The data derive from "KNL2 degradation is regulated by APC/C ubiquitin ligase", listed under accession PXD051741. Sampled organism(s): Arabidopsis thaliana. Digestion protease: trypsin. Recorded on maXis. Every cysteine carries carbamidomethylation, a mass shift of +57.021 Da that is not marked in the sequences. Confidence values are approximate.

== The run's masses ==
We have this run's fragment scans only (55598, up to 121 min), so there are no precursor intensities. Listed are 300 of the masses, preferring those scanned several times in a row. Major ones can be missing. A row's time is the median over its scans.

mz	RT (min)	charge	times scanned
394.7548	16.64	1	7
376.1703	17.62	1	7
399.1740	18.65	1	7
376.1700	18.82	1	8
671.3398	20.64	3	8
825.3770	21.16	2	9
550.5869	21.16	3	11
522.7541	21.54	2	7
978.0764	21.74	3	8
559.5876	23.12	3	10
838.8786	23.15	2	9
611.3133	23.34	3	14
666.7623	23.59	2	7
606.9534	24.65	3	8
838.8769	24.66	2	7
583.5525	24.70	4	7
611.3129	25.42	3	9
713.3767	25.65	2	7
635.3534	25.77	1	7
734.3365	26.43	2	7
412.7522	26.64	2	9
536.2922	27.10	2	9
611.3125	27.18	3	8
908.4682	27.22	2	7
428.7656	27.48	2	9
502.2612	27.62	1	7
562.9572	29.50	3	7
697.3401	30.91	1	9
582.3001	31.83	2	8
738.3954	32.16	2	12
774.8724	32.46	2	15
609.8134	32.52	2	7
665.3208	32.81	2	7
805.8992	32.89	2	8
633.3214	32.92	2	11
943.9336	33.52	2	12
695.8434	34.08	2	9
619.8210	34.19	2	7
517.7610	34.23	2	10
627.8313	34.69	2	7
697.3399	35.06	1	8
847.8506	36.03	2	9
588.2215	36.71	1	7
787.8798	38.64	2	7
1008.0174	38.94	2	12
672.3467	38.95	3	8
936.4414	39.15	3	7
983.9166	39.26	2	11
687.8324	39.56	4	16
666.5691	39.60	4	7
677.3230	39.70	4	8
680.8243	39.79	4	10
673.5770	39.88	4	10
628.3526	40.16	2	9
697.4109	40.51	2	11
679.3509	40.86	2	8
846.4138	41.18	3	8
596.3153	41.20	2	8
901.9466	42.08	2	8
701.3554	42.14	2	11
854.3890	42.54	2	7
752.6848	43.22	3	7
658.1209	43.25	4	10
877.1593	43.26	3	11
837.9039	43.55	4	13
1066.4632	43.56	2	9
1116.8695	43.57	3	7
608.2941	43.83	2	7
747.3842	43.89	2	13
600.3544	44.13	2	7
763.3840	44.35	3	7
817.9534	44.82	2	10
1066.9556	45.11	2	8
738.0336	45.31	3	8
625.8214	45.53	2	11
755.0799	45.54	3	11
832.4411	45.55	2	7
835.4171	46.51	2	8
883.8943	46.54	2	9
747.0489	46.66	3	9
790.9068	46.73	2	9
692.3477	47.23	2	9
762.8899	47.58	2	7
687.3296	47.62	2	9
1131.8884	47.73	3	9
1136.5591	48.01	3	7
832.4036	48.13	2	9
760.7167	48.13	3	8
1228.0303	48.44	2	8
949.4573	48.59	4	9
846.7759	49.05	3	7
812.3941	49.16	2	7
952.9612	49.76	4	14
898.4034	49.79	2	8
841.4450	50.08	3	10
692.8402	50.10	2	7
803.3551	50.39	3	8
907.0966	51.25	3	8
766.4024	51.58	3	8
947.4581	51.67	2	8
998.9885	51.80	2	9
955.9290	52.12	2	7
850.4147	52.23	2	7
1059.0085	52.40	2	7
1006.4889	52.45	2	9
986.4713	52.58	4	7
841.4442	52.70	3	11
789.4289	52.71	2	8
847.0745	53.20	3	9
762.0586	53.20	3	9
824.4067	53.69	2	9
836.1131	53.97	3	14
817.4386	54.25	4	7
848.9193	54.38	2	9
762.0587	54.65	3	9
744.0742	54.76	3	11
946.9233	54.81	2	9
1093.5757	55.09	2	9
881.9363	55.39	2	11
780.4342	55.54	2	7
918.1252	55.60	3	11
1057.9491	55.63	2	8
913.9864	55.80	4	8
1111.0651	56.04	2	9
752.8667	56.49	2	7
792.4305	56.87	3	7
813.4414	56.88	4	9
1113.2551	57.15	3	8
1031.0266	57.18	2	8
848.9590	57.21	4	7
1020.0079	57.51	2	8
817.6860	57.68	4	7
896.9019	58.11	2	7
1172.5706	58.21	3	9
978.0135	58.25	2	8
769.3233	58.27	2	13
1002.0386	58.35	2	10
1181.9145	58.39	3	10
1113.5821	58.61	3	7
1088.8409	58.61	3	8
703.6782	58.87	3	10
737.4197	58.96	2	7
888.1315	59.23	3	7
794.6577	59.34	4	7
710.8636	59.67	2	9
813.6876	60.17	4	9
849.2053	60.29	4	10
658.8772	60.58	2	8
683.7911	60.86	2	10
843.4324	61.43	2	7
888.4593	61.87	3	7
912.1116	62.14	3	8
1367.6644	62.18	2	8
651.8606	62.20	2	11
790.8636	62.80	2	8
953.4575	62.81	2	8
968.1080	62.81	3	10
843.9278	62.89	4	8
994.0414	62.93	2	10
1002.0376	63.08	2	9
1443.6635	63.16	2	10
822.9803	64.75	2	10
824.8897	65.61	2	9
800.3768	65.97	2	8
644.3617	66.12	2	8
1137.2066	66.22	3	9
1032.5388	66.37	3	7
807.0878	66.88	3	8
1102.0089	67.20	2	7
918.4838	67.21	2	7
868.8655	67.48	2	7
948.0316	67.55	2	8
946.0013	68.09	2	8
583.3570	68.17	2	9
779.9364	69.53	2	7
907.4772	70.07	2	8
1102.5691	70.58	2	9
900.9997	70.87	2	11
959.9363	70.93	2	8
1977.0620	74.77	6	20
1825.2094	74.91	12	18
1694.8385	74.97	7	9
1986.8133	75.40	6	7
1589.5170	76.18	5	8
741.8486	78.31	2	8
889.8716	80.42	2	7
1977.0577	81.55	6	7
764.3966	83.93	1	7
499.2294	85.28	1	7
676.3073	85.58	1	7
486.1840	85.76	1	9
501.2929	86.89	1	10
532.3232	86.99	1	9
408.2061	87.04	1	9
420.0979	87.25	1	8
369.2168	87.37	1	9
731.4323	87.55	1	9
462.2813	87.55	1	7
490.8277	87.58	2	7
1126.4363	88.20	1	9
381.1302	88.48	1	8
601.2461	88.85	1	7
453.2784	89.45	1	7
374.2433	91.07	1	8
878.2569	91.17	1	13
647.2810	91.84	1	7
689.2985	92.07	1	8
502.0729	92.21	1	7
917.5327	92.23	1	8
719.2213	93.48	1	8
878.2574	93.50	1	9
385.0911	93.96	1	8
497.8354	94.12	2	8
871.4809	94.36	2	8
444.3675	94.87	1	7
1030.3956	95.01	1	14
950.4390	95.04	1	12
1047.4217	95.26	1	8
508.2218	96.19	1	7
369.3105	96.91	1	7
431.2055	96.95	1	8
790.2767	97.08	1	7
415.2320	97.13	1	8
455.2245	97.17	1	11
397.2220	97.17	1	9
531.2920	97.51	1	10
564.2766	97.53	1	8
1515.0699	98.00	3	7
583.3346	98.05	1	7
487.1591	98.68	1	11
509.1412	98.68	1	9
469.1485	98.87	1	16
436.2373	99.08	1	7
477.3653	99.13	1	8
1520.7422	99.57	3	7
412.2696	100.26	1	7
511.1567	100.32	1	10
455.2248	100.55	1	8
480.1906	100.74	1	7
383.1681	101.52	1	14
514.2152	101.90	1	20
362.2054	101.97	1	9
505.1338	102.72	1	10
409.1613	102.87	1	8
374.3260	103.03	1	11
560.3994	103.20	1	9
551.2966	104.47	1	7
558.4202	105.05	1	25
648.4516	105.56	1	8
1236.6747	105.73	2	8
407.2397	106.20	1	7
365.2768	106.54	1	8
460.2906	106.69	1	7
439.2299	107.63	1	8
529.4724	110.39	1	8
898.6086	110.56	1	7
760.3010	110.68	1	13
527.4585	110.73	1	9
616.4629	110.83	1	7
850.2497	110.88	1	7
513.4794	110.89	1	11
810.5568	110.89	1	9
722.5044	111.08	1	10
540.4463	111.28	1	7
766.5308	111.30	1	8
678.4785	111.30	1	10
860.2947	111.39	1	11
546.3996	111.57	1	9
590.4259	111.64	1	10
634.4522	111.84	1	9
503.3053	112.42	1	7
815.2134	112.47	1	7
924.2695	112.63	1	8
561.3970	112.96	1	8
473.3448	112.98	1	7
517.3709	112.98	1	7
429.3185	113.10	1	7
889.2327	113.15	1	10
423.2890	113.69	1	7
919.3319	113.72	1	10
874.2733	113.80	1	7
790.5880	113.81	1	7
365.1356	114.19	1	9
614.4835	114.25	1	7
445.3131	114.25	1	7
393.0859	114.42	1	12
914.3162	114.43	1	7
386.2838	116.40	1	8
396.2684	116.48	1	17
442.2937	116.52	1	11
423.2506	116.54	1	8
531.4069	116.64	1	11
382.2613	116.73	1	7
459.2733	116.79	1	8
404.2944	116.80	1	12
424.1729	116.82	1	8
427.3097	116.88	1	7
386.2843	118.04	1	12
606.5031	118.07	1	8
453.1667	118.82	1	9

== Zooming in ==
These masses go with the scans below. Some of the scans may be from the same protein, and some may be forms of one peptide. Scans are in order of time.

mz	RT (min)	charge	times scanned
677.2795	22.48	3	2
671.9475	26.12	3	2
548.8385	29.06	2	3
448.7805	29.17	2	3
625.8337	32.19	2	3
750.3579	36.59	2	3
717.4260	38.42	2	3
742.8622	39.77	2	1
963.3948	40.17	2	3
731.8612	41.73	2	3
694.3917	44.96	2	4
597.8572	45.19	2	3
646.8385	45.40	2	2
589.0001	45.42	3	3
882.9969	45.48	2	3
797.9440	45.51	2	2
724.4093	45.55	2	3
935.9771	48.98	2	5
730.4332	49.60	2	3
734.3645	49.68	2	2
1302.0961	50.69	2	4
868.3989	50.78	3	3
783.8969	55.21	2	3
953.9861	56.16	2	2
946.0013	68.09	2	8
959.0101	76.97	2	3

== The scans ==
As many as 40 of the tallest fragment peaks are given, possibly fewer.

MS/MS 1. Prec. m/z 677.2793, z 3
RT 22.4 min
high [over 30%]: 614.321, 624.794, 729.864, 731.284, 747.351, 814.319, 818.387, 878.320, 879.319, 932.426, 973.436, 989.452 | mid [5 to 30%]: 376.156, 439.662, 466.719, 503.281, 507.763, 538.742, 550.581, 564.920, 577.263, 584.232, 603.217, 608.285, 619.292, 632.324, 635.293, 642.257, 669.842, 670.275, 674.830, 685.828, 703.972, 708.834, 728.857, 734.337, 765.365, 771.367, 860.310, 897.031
Fragment annotation: y4 503.28; y5 632.32; y6 747.35; y7 818.39; y8 932.43; y8++ 466.72; y9 989.45; b6 731.28; b7 878.32; b7++ 439.66; b5-H2O 584.23; b7-CH4SO 814.32; b7-H2O 860.31
Candidate: KDNDEEM[+15.9949]YGNADEQLDK (almost certain)

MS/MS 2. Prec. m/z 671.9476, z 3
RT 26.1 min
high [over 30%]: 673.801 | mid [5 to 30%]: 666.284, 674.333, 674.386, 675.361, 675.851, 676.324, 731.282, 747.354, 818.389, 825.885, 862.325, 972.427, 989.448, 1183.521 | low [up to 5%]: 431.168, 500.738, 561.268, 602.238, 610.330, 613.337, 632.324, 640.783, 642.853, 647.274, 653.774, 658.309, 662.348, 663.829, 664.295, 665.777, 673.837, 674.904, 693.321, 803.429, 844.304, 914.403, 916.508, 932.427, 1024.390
Compared with scan 1, this peptide measures about 16.00 Da lighter. Shared peaks include scan 1's b6, y5, y6, y7, y8 and y9. Moved by the same mass: that scan's b7 to 862.33.
Fragment annotation: y5 632.32; y6 747.35; y7 818.39; y8 932.43; y9 989.45; b5 602.24; b6 731.28; b7 862.33; y9-NH3 972.43; b7-H2O 844.30; parent-NH3+++ 666.28
Candidate: KDNDEEMYGNADEQLDK (almost certain)

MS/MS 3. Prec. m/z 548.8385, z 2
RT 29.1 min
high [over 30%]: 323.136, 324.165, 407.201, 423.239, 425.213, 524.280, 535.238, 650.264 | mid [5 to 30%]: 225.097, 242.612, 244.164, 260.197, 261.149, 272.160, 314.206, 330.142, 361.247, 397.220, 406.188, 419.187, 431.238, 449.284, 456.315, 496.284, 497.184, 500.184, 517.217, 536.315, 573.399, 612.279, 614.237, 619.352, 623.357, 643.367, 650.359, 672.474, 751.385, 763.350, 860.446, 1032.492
Fragment annotation: y2 260.20; y3 361.25; y5 573.40; y6 672.47; b4 425.21; b5 524.28; b6 623.36; y4-H2O 456.32; b4-H2O 407.20; a4 397.22; internal VIT 314.21; internal SHV 324.17; internal SHVV 423.24
Candidate: SISHVVITLK (almost certain)

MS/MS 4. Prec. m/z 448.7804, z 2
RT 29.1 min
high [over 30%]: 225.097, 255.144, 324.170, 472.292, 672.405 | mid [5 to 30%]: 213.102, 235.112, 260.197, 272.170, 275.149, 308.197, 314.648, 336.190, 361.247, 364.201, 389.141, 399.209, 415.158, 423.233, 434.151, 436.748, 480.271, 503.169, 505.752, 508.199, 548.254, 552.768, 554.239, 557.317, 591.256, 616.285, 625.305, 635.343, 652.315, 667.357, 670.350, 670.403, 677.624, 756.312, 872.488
Against scan 3, this peptide measures about 200.12 Da lighter. Shared peaks include scan 3's y2 and y3. Shifted by that mass: that scan's b4 to 225.10 (b2 here), b5 to 324.17 (b3 here), b6 to 423.23 (b4 here).
Fragment annotation: y2 260.20; y3 361.25; b2 225.10; b3 324.17; b4 423.23
Candidate: SHVVITLK (highly likely)

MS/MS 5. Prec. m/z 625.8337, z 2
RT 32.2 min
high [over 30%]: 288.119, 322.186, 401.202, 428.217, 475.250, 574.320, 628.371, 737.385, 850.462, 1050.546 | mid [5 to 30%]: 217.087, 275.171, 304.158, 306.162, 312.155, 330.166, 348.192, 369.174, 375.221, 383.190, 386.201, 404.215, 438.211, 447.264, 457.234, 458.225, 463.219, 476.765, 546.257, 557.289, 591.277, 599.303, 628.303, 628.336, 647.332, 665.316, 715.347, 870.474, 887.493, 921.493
Fragment annotation: y2 275.17; y3 404.22; y4 475.25; y5 574.32; y6 737.39; y7 850.46; y8 921.49; y9 1050.55; b3 330.17; b4 401.20; y3-H2O 386.20; y4-H2O 457.23; y4-NH3 458.23; y5-NH3 557.29; b3-H2O 312.16; b4-H2O 383.19; internal SEA 288.12; internal ALY 348.19; internal VAEQ 428.22; internal YVAE 463.22
Candidate: LSEALYVAEQK (almost certain)

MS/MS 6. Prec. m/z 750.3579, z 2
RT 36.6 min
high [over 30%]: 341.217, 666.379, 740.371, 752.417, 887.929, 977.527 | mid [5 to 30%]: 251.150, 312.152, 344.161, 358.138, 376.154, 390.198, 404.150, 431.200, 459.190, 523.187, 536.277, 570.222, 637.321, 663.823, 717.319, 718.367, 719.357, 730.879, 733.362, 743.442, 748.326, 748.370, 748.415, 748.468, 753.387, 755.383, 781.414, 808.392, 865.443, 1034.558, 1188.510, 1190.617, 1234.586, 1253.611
Fragment annotation: y3 341.22; y6 666.38; y7 781.41; y9 977.53; y11 1253.61; b3 376.15; b4 523.19; b3-CH4SO 312.15; b3-H2O 358.14; b4-CH4SO 459.19; internal M[+15.9949]PV 344.16; internal PVDPLD 637.32
Candidate: M[+15.9949]VEM[+15.9949]PVDPLDPPK (almost certain)

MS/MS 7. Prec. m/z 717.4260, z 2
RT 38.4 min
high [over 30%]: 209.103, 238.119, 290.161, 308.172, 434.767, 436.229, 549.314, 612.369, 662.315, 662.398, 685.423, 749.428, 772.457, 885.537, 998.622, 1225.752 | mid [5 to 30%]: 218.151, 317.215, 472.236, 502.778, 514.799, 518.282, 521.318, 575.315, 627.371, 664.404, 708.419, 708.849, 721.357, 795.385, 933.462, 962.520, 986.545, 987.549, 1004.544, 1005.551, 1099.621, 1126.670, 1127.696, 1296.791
Fragment annotation: y2 218.15; y3 317.22; y7 685.42; y8 772.46; y9 885.54; y10 998.62; y11 1126.67; y12 1225.75; y13 1296.79; b2 209.10; b3 308.17; b4 436.23; b5 549.31; b6 662.40; b7 749.43; b10 1004.54; b10++ 502.78; y9-NH3++ 434.77; b3-H2O 290.16; b10-H2O 986.55; b11-H2O 1099.62; a5 521.32; parent-H2O++ 708.42; b10-H2O iso1 987.55; b10 iso1 1005.55
Candidate: HAVQLLSPASIVAK (almost certain)

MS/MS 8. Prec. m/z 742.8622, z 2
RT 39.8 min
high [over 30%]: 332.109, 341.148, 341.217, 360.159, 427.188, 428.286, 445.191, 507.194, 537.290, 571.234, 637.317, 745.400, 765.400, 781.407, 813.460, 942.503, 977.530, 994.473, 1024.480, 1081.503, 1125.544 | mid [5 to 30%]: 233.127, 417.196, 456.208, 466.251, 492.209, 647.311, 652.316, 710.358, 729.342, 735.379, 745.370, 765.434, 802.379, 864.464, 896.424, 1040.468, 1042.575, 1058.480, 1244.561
Fragment annotation: y3 341.22; y7 781.41; y9 977.53; b3 360.16; b4 507.19; parent-CH4SO++ 710.36
Candidate: MVEM[+15.9949]PVDPLDPPK picked at isotope +1 (more likely than not)

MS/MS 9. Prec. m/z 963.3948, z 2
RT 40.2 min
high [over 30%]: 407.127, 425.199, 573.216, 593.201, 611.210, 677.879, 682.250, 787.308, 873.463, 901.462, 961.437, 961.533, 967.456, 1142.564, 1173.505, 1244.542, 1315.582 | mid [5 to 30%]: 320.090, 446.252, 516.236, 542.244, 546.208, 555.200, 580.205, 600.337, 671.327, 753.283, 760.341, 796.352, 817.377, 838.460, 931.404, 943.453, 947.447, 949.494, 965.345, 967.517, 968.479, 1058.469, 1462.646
Fragment annotation: y3 425.20; y7 943.45; y8 1058.47; y9 1173.51; y10 1244.54; y11 1315.58; y12 1462.65; y13++ 760.34; b3 320.09; b4 407.13; b6 611.21; b7 682.25; b8 753.28; b6-H2O 593.20; b10-H2O 965.35
Candidate: GM[+15.9949]DSGFAADDQYNLYDK (almost certain)

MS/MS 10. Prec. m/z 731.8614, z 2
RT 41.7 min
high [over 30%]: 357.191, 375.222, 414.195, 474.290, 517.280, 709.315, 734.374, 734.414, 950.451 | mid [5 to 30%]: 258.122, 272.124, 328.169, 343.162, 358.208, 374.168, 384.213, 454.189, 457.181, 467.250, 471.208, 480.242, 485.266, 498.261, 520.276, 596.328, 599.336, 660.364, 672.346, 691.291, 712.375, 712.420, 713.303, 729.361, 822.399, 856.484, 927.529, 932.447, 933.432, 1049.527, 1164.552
Fragment annotation: y4 480.24; y6 709.32; y7 822.40; y8 950.45; y9 1049.53; y10 1164.55; b4 414.20; y8-H2O 932.45; y8-NH3 933.43; internal QDV 343.16
Candidate: GLQDVQINDN[+0.9840]FAK (highly likely); GLQDVQIN[+0.9840]DNFAK (less likely)

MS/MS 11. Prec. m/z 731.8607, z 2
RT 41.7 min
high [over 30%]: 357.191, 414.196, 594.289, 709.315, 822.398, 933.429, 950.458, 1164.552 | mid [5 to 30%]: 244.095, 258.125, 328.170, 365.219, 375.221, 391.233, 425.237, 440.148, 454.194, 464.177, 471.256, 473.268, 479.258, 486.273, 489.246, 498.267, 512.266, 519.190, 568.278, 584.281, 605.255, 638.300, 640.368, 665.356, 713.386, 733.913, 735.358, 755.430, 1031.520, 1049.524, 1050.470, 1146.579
Same precursor as scan 10 and at about the same time. A modification may sit on another residue here, which would move the fragments between the two sites. The peaks in common include that scan's b4, y6, y7, y8, y9 and y10.
Fragment annotation: y3 365.22; y4 479.26; y5 594.29; y6 709.32; y7 822.40; y8 950.46; y9 1049.52; y10 1164.55; b4 414.20; y8-NH3 933.43; y9-H2O 1031.52; y11-NH3++ 638.30; internal QD 244.10
Candidate: GLQDVQIN[+0.9840]DNFAK (almost certain)

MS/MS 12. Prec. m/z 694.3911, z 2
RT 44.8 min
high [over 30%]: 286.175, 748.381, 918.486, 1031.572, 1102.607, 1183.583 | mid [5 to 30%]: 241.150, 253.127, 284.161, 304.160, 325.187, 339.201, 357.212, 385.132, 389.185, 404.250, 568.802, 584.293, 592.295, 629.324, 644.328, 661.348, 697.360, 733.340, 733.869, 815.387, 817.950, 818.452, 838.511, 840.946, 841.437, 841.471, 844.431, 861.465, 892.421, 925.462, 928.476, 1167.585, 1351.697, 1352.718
Fragment annotation: y4 404.25; y6 661.35; y7 748.38; y8 861.47; y9 918.49; y10 1031.57; y11 1102.61; b3 286.18; b4 357.21; y6-NH3 644.33; y8-NH3 844.43; b4-H2O 339.20
Candidate: TALALGISQELGSK (almost certain)

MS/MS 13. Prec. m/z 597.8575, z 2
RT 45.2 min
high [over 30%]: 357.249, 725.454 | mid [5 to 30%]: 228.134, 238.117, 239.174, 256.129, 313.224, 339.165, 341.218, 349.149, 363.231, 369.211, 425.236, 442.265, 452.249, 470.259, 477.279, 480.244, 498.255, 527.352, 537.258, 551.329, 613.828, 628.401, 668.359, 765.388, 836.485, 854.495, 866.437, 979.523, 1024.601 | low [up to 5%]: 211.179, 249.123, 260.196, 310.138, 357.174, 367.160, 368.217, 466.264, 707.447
Fragment annotation: y2 260.20; y3 357.25; y5 527.35; y6 628.40; y7 725.45; y7++ 363.23; y8 854.50; y10 1024.60; b3 228.13; b4 341.22; b5 470.26; b7 668.36; y7-H2O 707.45; y8-H2O 836.49; b5-H2O 452.25; a4 313.22; a5 442.27; internal PTG-H2O 238.12; internal PTG 256.13; internal PTGI 369.21; internal PTGIP 466.26
Candidate: GLGLEPTGIPIK (almost certain)

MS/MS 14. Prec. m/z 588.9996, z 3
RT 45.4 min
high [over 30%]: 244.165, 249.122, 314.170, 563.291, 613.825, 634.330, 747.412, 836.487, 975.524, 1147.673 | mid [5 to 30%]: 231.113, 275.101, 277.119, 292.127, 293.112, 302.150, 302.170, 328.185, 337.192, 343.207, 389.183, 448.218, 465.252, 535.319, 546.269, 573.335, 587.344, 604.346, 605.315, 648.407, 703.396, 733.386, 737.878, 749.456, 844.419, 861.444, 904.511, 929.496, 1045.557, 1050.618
Fragment annotation: y2 244.17; y4 535.32; y5 648.41; y6 749.46; y7 836.49; y9 1050.62; y10 1147.67; internal TLS 302.17; internal FTAQ 448.22
Candidate: GLFTAQPTLSTLYKPK (highly likely)

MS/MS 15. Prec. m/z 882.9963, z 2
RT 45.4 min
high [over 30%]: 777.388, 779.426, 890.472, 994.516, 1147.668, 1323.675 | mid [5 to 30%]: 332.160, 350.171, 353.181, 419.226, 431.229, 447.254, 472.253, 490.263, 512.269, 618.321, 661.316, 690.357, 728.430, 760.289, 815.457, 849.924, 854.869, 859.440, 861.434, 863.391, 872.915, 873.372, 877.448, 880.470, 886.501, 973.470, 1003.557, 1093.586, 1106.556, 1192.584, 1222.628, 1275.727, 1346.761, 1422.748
Fragment annotation: y10 1147.67; y11 1275.73; y12 1346.76; b4 419.23; b5 490.26; b6 618.32; b5-H2O 472.25
Candidate: GLFTAQPTLSTLYKPK (about even)

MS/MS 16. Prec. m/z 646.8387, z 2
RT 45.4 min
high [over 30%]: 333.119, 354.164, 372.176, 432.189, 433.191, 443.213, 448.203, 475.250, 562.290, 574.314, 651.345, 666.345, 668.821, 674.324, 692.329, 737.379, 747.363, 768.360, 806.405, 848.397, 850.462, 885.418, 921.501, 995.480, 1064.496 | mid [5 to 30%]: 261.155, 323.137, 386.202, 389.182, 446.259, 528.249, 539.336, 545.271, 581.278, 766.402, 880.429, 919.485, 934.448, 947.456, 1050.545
Compared with scan 5, the neutral mass is about 42.01 Da heavier. Shared peaks include scan 5's y4, y5, y6, y7, y8 and y9. Moved by the same mass: scan 5's b3 to 372.18, b4 to 443.21.
Fragment annotation: y4 475.25; y5 574.31; y6 737.38; y7 850.46; y8 921.50; y9 1050.55; b3 372.18; b4 443.21; y3-H2O 386.20; b3-H2O 354.16
Candidate: [+42.0106]-LSEALYVAEQK (highly likely)

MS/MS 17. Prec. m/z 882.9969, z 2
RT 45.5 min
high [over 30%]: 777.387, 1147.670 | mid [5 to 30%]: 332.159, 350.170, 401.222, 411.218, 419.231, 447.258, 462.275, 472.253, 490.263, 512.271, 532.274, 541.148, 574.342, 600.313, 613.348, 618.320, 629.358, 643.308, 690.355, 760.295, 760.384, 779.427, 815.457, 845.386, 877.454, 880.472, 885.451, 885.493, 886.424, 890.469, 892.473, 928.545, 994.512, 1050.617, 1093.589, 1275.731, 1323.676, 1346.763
Fragment annotation: y9 1050.62; y10 1147.67; y10++ 574.34; y11 1275.73; y12 1346.76; b4 419.23; b5 490.26; b6 618.32; y11-H2O++ 629.36; b4-H2O 401.22; b5-H2O 472.25; b6-H2O 600.31
Candidate: GLFTAQPTLSTLYKPK (highly likely)

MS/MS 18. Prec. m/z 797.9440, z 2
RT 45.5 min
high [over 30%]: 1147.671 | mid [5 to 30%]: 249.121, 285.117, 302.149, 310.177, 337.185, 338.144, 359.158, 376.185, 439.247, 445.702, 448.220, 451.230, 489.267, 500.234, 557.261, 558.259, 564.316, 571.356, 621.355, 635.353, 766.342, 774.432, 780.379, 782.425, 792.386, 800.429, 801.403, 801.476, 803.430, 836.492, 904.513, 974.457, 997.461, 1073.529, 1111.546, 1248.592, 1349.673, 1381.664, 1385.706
Against scan 17, the neutral mass is about 170.11 Da lighter. Recurring here: that scan's y10. Shifted by that mass: that scan's b4 to 249.12 (b2 here), b6 to 448.22 (b4 here).
Fragment annotation: y7 836.49; y10 1147.67; b2 249.12; b4 448.22; b3-H2O 302.15
Candidate: FTAQPTLSTLYKPK (about even)

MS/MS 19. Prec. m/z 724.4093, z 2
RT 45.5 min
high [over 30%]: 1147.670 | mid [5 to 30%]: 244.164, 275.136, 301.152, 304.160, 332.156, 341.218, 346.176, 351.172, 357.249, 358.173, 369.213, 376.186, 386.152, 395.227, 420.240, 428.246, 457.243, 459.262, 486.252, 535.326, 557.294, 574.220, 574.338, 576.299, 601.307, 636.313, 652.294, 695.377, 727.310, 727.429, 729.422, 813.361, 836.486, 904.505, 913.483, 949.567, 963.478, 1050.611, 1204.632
Relative to scan 14, this peptide measures about 317.17 Da lighter. Shared peaks include scan 14's y2, y4, y7, y9 and y10.
Fragment annotation: y2 244.16; y4 535.33; y7 836.49; y8 949.57; y9 1050.61; y10 1147.67; y10++ 574.34; b3 301.15; b9 913.48
Candidate: TAQPTLSTLYKPK (almost certain)

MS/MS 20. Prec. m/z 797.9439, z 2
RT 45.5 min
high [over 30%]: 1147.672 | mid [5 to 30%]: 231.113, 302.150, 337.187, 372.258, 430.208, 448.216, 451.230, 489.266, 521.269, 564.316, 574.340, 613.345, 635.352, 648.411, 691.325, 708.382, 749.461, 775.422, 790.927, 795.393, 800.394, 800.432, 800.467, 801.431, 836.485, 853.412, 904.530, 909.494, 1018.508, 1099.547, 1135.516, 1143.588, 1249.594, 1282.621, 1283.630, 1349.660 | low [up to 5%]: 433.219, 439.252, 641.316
Compared with scan 19, this peptide measures about 147.07 Da heavier. Shared peaks include that scan's y7, y10 and y10++. Moved by the same mass: scan 19's b3 to 448.22 (b4 here).
Fragment annotation: y3 372.26; y5 648.41; y6 749.46; y7 836.49; y10 1147.67; y10++ 574.34; b4 448.22; b2-H2O 231.11; b3-H2O 302.15; b4-H2O 430.21
Candidate: FTAQPTLSTLYKPK (highly likely)

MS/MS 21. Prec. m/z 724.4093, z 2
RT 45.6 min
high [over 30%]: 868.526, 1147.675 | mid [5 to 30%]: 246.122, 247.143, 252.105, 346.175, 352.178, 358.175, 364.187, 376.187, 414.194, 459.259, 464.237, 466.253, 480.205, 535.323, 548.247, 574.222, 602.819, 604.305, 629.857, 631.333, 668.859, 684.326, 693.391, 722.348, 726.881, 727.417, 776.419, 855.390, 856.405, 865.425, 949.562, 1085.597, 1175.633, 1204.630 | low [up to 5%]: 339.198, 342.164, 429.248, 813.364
Same precursor as scan 19 and at about the same time. Recurring here: scan 19's y4, y8 and y10.
Fragment annotation: y4 535.32; y8 949.56; y10 1147.68; y11-NH3++ 629.86
Candidate: TAQPTLSTLYKPK (more likely than not)

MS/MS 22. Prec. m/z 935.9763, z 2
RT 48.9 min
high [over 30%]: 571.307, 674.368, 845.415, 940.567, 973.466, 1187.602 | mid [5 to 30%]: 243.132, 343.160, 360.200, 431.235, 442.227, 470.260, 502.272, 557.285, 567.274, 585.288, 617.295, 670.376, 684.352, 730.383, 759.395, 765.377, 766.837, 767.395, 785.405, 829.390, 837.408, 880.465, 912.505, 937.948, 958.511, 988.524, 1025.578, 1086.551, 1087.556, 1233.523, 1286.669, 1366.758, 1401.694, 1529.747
Fragment annotation: y3 360.20; y4 431.24; y5 502.27; y6 617.30; y7 730.38; y8 845.42; y9 973.47; y10 1086.55; y11 1187.60; y12 1286.67; y13 1401.69; y14 1529.75; y14++ 765.38; b2 243.13; b4 470.26; b5 585.29; b6 684.35; b7 785.41; b5-H2O 567.27; b7-H2O 767.40; b8-H2O 880.47; internal VQD 343.16; internal VQDV 442.23; y10 iso1 1087.56
Candidate: EIVQDVTLQDLDAANAR (almost certain)

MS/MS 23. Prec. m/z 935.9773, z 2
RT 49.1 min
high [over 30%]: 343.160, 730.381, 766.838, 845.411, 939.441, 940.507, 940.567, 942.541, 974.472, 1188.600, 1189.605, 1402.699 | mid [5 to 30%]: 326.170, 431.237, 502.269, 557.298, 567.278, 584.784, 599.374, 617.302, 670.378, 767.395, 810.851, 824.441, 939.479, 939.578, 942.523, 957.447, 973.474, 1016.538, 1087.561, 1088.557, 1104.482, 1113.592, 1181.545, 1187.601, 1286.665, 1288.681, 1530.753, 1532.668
The same precursor as scan 22 and at about the same time. The peaks in common include that scan's y4, y5, y6, y7, y8, y9, y11 and y12.
Fragment annotation: y4 431.24; y5 502.27; y6 617.30; y7 730.38; y8 845.41; y9 973.47; y11 1187.60; y12 1286.67; b5-H2O 567.28; b7-H2O 767.40; internal VQD 343.16
Candidate: EIVQDVTLQDLDAANAR (almost certain)

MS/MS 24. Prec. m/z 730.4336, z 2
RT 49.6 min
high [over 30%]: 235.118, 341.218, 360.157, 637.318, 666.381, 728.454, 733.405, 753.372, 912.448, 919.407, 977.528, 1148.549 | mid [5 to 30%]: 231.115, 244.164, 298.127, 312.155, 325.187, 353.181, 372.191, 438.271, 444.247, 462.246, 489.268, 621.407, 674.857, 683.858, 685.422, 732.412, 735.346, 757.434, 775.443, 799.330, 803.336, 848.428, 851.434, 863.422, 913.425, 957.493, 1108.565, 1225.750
Fragment annotation: no assignments
Candidate: no reliable match

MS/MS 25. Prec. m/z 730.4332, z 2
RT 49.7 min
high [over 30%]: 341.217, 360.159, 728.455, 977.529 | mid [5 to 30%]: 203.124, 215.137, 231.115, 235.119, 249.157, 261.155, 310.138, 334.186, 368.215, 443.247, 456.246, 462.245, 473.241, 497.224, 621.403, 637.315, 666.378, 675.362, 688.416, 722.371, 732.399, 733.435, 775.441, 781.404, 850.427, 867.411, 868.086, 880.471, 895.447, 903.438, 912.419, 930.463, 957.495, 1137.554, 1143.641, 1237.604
Fragment annotation: b2 235.12; b3 334.19; b4 462.25; b6 688.42; b7 775.44; b11 1143.64
Candidate: [+26.0157]-HAVQLLSPASIVAK (less likely)

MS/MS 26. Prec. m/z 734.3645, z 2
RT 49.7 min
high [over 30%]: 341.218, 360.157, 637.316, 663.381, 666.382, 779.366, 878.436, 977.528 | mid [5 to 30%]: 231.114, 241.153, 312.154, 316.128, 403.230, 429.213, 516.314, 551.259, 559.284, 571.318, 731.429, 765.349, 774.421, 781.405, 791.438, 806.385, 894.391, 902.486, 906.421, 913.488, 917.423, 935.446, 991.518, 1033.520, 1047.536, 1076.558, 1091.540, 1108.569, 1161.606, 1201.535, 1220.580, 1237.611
Relative to scan 6, this peptide measures about 31.99 Da lighter. The peaks in common include scan 6's y3, y6, y7 and y9.
Fragment annotation: y3 341.22; y6 666.38; y7 781.41; y9 977.53; y10 1108.57; y11 1237.61; b2 231.11; b3 360.16; y10-NH3 1091.54; y11-NH3 1220.58; internal PVD 312.15; internal PVDPLD 637.32
Candidate: MVEMPVDPLDPPK (almost certain)

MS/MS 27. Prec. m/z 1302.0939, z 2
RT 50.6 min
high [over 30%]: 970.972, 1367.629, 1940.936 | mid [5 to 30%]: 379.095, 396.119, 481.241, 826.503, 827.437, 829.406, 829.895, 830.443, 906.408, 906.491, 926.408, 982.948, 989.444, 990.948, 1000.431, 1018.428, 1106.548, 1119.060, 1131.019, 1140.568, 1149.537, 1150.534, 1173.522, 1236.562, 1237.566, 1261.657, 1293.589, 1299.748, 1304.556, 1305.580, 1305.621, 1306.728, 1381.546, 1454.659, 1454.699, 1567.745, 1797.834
Fragment annotation: y5 481.24; y13 1367.63; y14 1454.66; y15 1567.75; y17 1797.83; y23++ 1237.57; b10 1149.54; b11 1236.56; b9-H2O 1018.43; parent-NH3++ 1293.59; b10 iso1 1150.53
Candidate: EVYEGEVTELSPEETESLTGGYGK (highly likely)

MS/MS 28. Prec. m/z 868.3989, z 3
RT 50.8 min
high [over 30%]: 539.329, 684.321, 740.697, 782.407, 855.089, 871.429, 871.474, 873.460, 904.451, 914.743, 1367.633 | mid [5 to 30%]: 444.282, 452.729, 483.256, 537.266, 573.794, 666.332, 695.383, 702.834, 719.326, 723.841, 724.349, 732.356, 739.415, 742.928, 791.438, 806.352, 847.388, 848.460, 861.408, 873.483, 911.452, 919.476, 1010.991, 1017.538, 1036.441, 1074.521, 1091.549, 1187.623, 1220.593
Fragment annotation: y7 695.38; y8 782.41; y9 911.45; y13 1367.63; y13++ 684.32; b7 806.35; b9 1036.44; y14-NH3++ 719.33
Candidate: EVYEGEVTELSPEETESLTGGYGK (highly likely)

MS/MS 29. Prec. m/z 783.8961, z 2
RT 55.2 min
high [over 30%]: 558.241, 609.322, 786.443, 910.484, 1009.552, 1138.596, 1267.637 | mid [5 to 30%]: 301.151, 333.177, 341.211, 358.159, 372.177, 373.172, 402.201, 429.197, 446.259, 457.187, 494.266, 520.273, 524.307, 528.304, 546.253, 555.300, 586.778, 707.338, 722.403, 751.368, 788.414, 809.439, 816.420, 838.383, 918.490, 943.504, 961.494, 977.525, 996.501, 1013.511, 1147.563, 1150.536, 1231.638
Fragment annotation: y3 333.18; y4 446.26; y5 609.32; y6 722.40; y7 809.44; y8 910.48; y9 1009.55; y10 1138.60; y11 1267.64; b4 429.20; b5 558.24; internal DIE 358.16; internal IEE 372.18
Candidate: ADIEEVTSLYLDAK (almost certain)

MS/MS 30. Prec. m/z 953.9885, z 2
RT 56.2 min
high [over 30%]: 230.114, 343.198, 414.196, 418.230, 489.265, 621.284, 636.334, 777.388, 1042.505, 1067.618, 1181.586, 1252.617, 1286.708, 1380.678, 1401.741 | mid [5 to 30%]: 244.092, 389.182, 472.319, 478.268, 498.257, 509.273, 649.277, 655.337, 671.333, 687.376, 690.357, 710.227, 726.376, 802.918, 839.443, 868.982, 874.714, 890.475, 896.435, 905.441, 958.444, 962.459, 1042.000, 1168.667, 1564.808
Fragment annotation: y4 472.32; y11 1286.71; y12 1401.74; y13 1564.81; y14++ 839.44; b2 230.11; b3 343.20; b5 621.28; internal M[+15.9949]IQ 389.18
Candidate: TQIYDPSEM[+15.9949]IQIIAIR (about even)

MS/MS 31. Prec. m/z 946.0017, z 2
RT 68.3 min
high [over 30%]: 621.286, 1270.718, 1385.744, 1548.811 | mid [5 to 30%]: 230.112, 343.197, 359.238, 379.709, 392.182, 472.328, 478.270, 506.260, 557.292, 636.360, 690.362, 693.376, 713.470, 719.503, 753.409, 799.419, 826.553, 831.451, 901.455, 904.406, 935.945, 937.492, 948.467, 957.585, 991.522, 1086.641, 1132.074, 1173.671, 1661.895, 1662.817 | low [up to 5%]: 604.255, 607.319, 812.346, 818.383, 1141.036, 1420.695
Fragment annotation: y3 359.24; y4 472.33; y6 713.47; y7 826.55; y8 957.59; y9 1086.64; y10 1173.67; y11 1270.72; y12 1385.74; y12++ 693.38; y13 1548.81; y14 1661.90; y14++ 831.45; b2 230.11; b3 343.20; b4 506.26; b5 621.29; b5-NH3 604.26; parent-NH3++ 937.49; internal IYD 392.18
Candidate: TQIYDPSEMIQIIAIR (almost certain)

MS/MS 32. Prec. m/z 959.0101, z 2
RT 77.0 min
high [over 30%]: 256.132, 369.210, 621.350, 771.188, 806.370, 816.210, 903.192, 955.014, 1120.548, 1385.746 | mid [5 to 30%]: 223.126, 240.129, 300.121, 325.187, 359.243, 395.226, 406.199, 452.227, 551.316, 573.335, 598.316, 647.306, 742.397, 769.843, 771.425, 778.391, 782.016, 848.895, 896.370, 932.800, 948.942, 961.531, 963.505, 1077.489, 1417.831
Fragment annotation: y3 359.24; y12 1385.75; b2 256.13; b3 369.21; b5 647.31; internal DPS 300.12
Candidate: [+26.0157]-TQIYDPSEMIQIIAIR (less likely)

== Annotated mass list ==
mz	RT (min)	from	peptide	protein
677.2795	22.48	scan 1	KDNDEEM[+15.9949]YGNADEQLDK	SKIP
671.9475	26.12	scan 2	KDNDEEMYGNADEQLDK	SKIP
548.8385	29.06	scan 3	SISHVVITLK	RIN1
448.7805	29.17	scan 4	SHVVITLK	RIN1
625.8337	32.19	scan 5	LSEALYVAEQK	SKIP
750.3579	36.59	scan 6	M[+15.9949]VEM[+15.9949]PVDPLDPPK	SKIP
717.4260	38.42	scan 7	HAVQLLSPASIVAK	RIN1
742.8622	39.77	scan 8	MVEM[+15.9949]PVDPLDPPK picked at isotope +1 (uncertain)	SKIP, if the peptide is right
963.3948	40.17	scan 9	GM[+15.9949]DSGFAADDQYNLYDK	SKIP
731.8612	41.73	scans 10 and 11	GLQDVQIN[+0.9840]DNFAK	SKIP
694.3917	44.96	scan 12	TALALGISQELGSK	RIN1
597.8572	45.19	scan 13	GLGLEPTGIPIK	RIN1
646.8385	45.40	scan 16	[+42.0106]-LSEALYVAEQK	SKIP
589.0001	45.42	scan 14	GLFTAQPTLSTLYKPK	SKIP
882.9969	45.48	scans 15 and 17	GLFTAQPTLSTLYKPK	SKIP
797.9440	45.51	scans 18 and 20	FTAQPTLSTLYKPK	SKIP
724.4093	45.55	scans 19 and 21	TAQPTLSTLYKPK	SKIP
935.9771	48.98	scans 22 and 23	EIVQDVTLQDLDAANAR	RIN1
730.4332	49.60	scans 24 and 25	[+26.0157]-HAVQLLSPASIVAK (only a guess)	RIN1, if the peptide is right
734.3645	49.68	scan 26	MVEMPVDPLDPPK	SKIP
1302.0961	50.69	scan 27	EVYEGEVTELSPEETESLTGGYGK	RIN1
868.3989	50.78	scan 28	EVYEGEVTELSPEETESLTGGYGK	RIN1
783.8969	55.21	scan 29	ADIEEVTSLYLDAK	RIN1
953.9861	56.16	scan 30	TQIYDPSEM[+15.9949]IQIIAIR (only a guess)	RIN1, if the peptide is right
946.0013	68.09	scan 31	TQIYDPSEMIQIIAIR	RIN1
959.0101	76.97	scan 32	[+26.0157]-TQIYDPSEMIQIIAIR (only a guess)	RIN1, if the peptide is right

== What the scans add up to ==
- Scans 1, 2, 5, 6, 9, 10, 11, 14, 16, 17, 19, 20 and 26: 8 peptides of SNW/SKI-interacting protein (SKIP, O80653). These scans cover residues 211-223, 285-308 and 469-518 of its 613 residues. Scans 8, 15, 18 and 21 may belong here too.
- Scans 3, 4, 7, 12, 13, 22, 23, 27, 28, 29 and 31: 9 peptides of RuvB-like protein 1 (RIN1, Q9FMR9). These scans cover residues 26-37, 80-93, 132-165, 236-252, 365-380, 407-420 and 430-443 of its 458 residues. Scans 25, 30 and 32 may belong here too.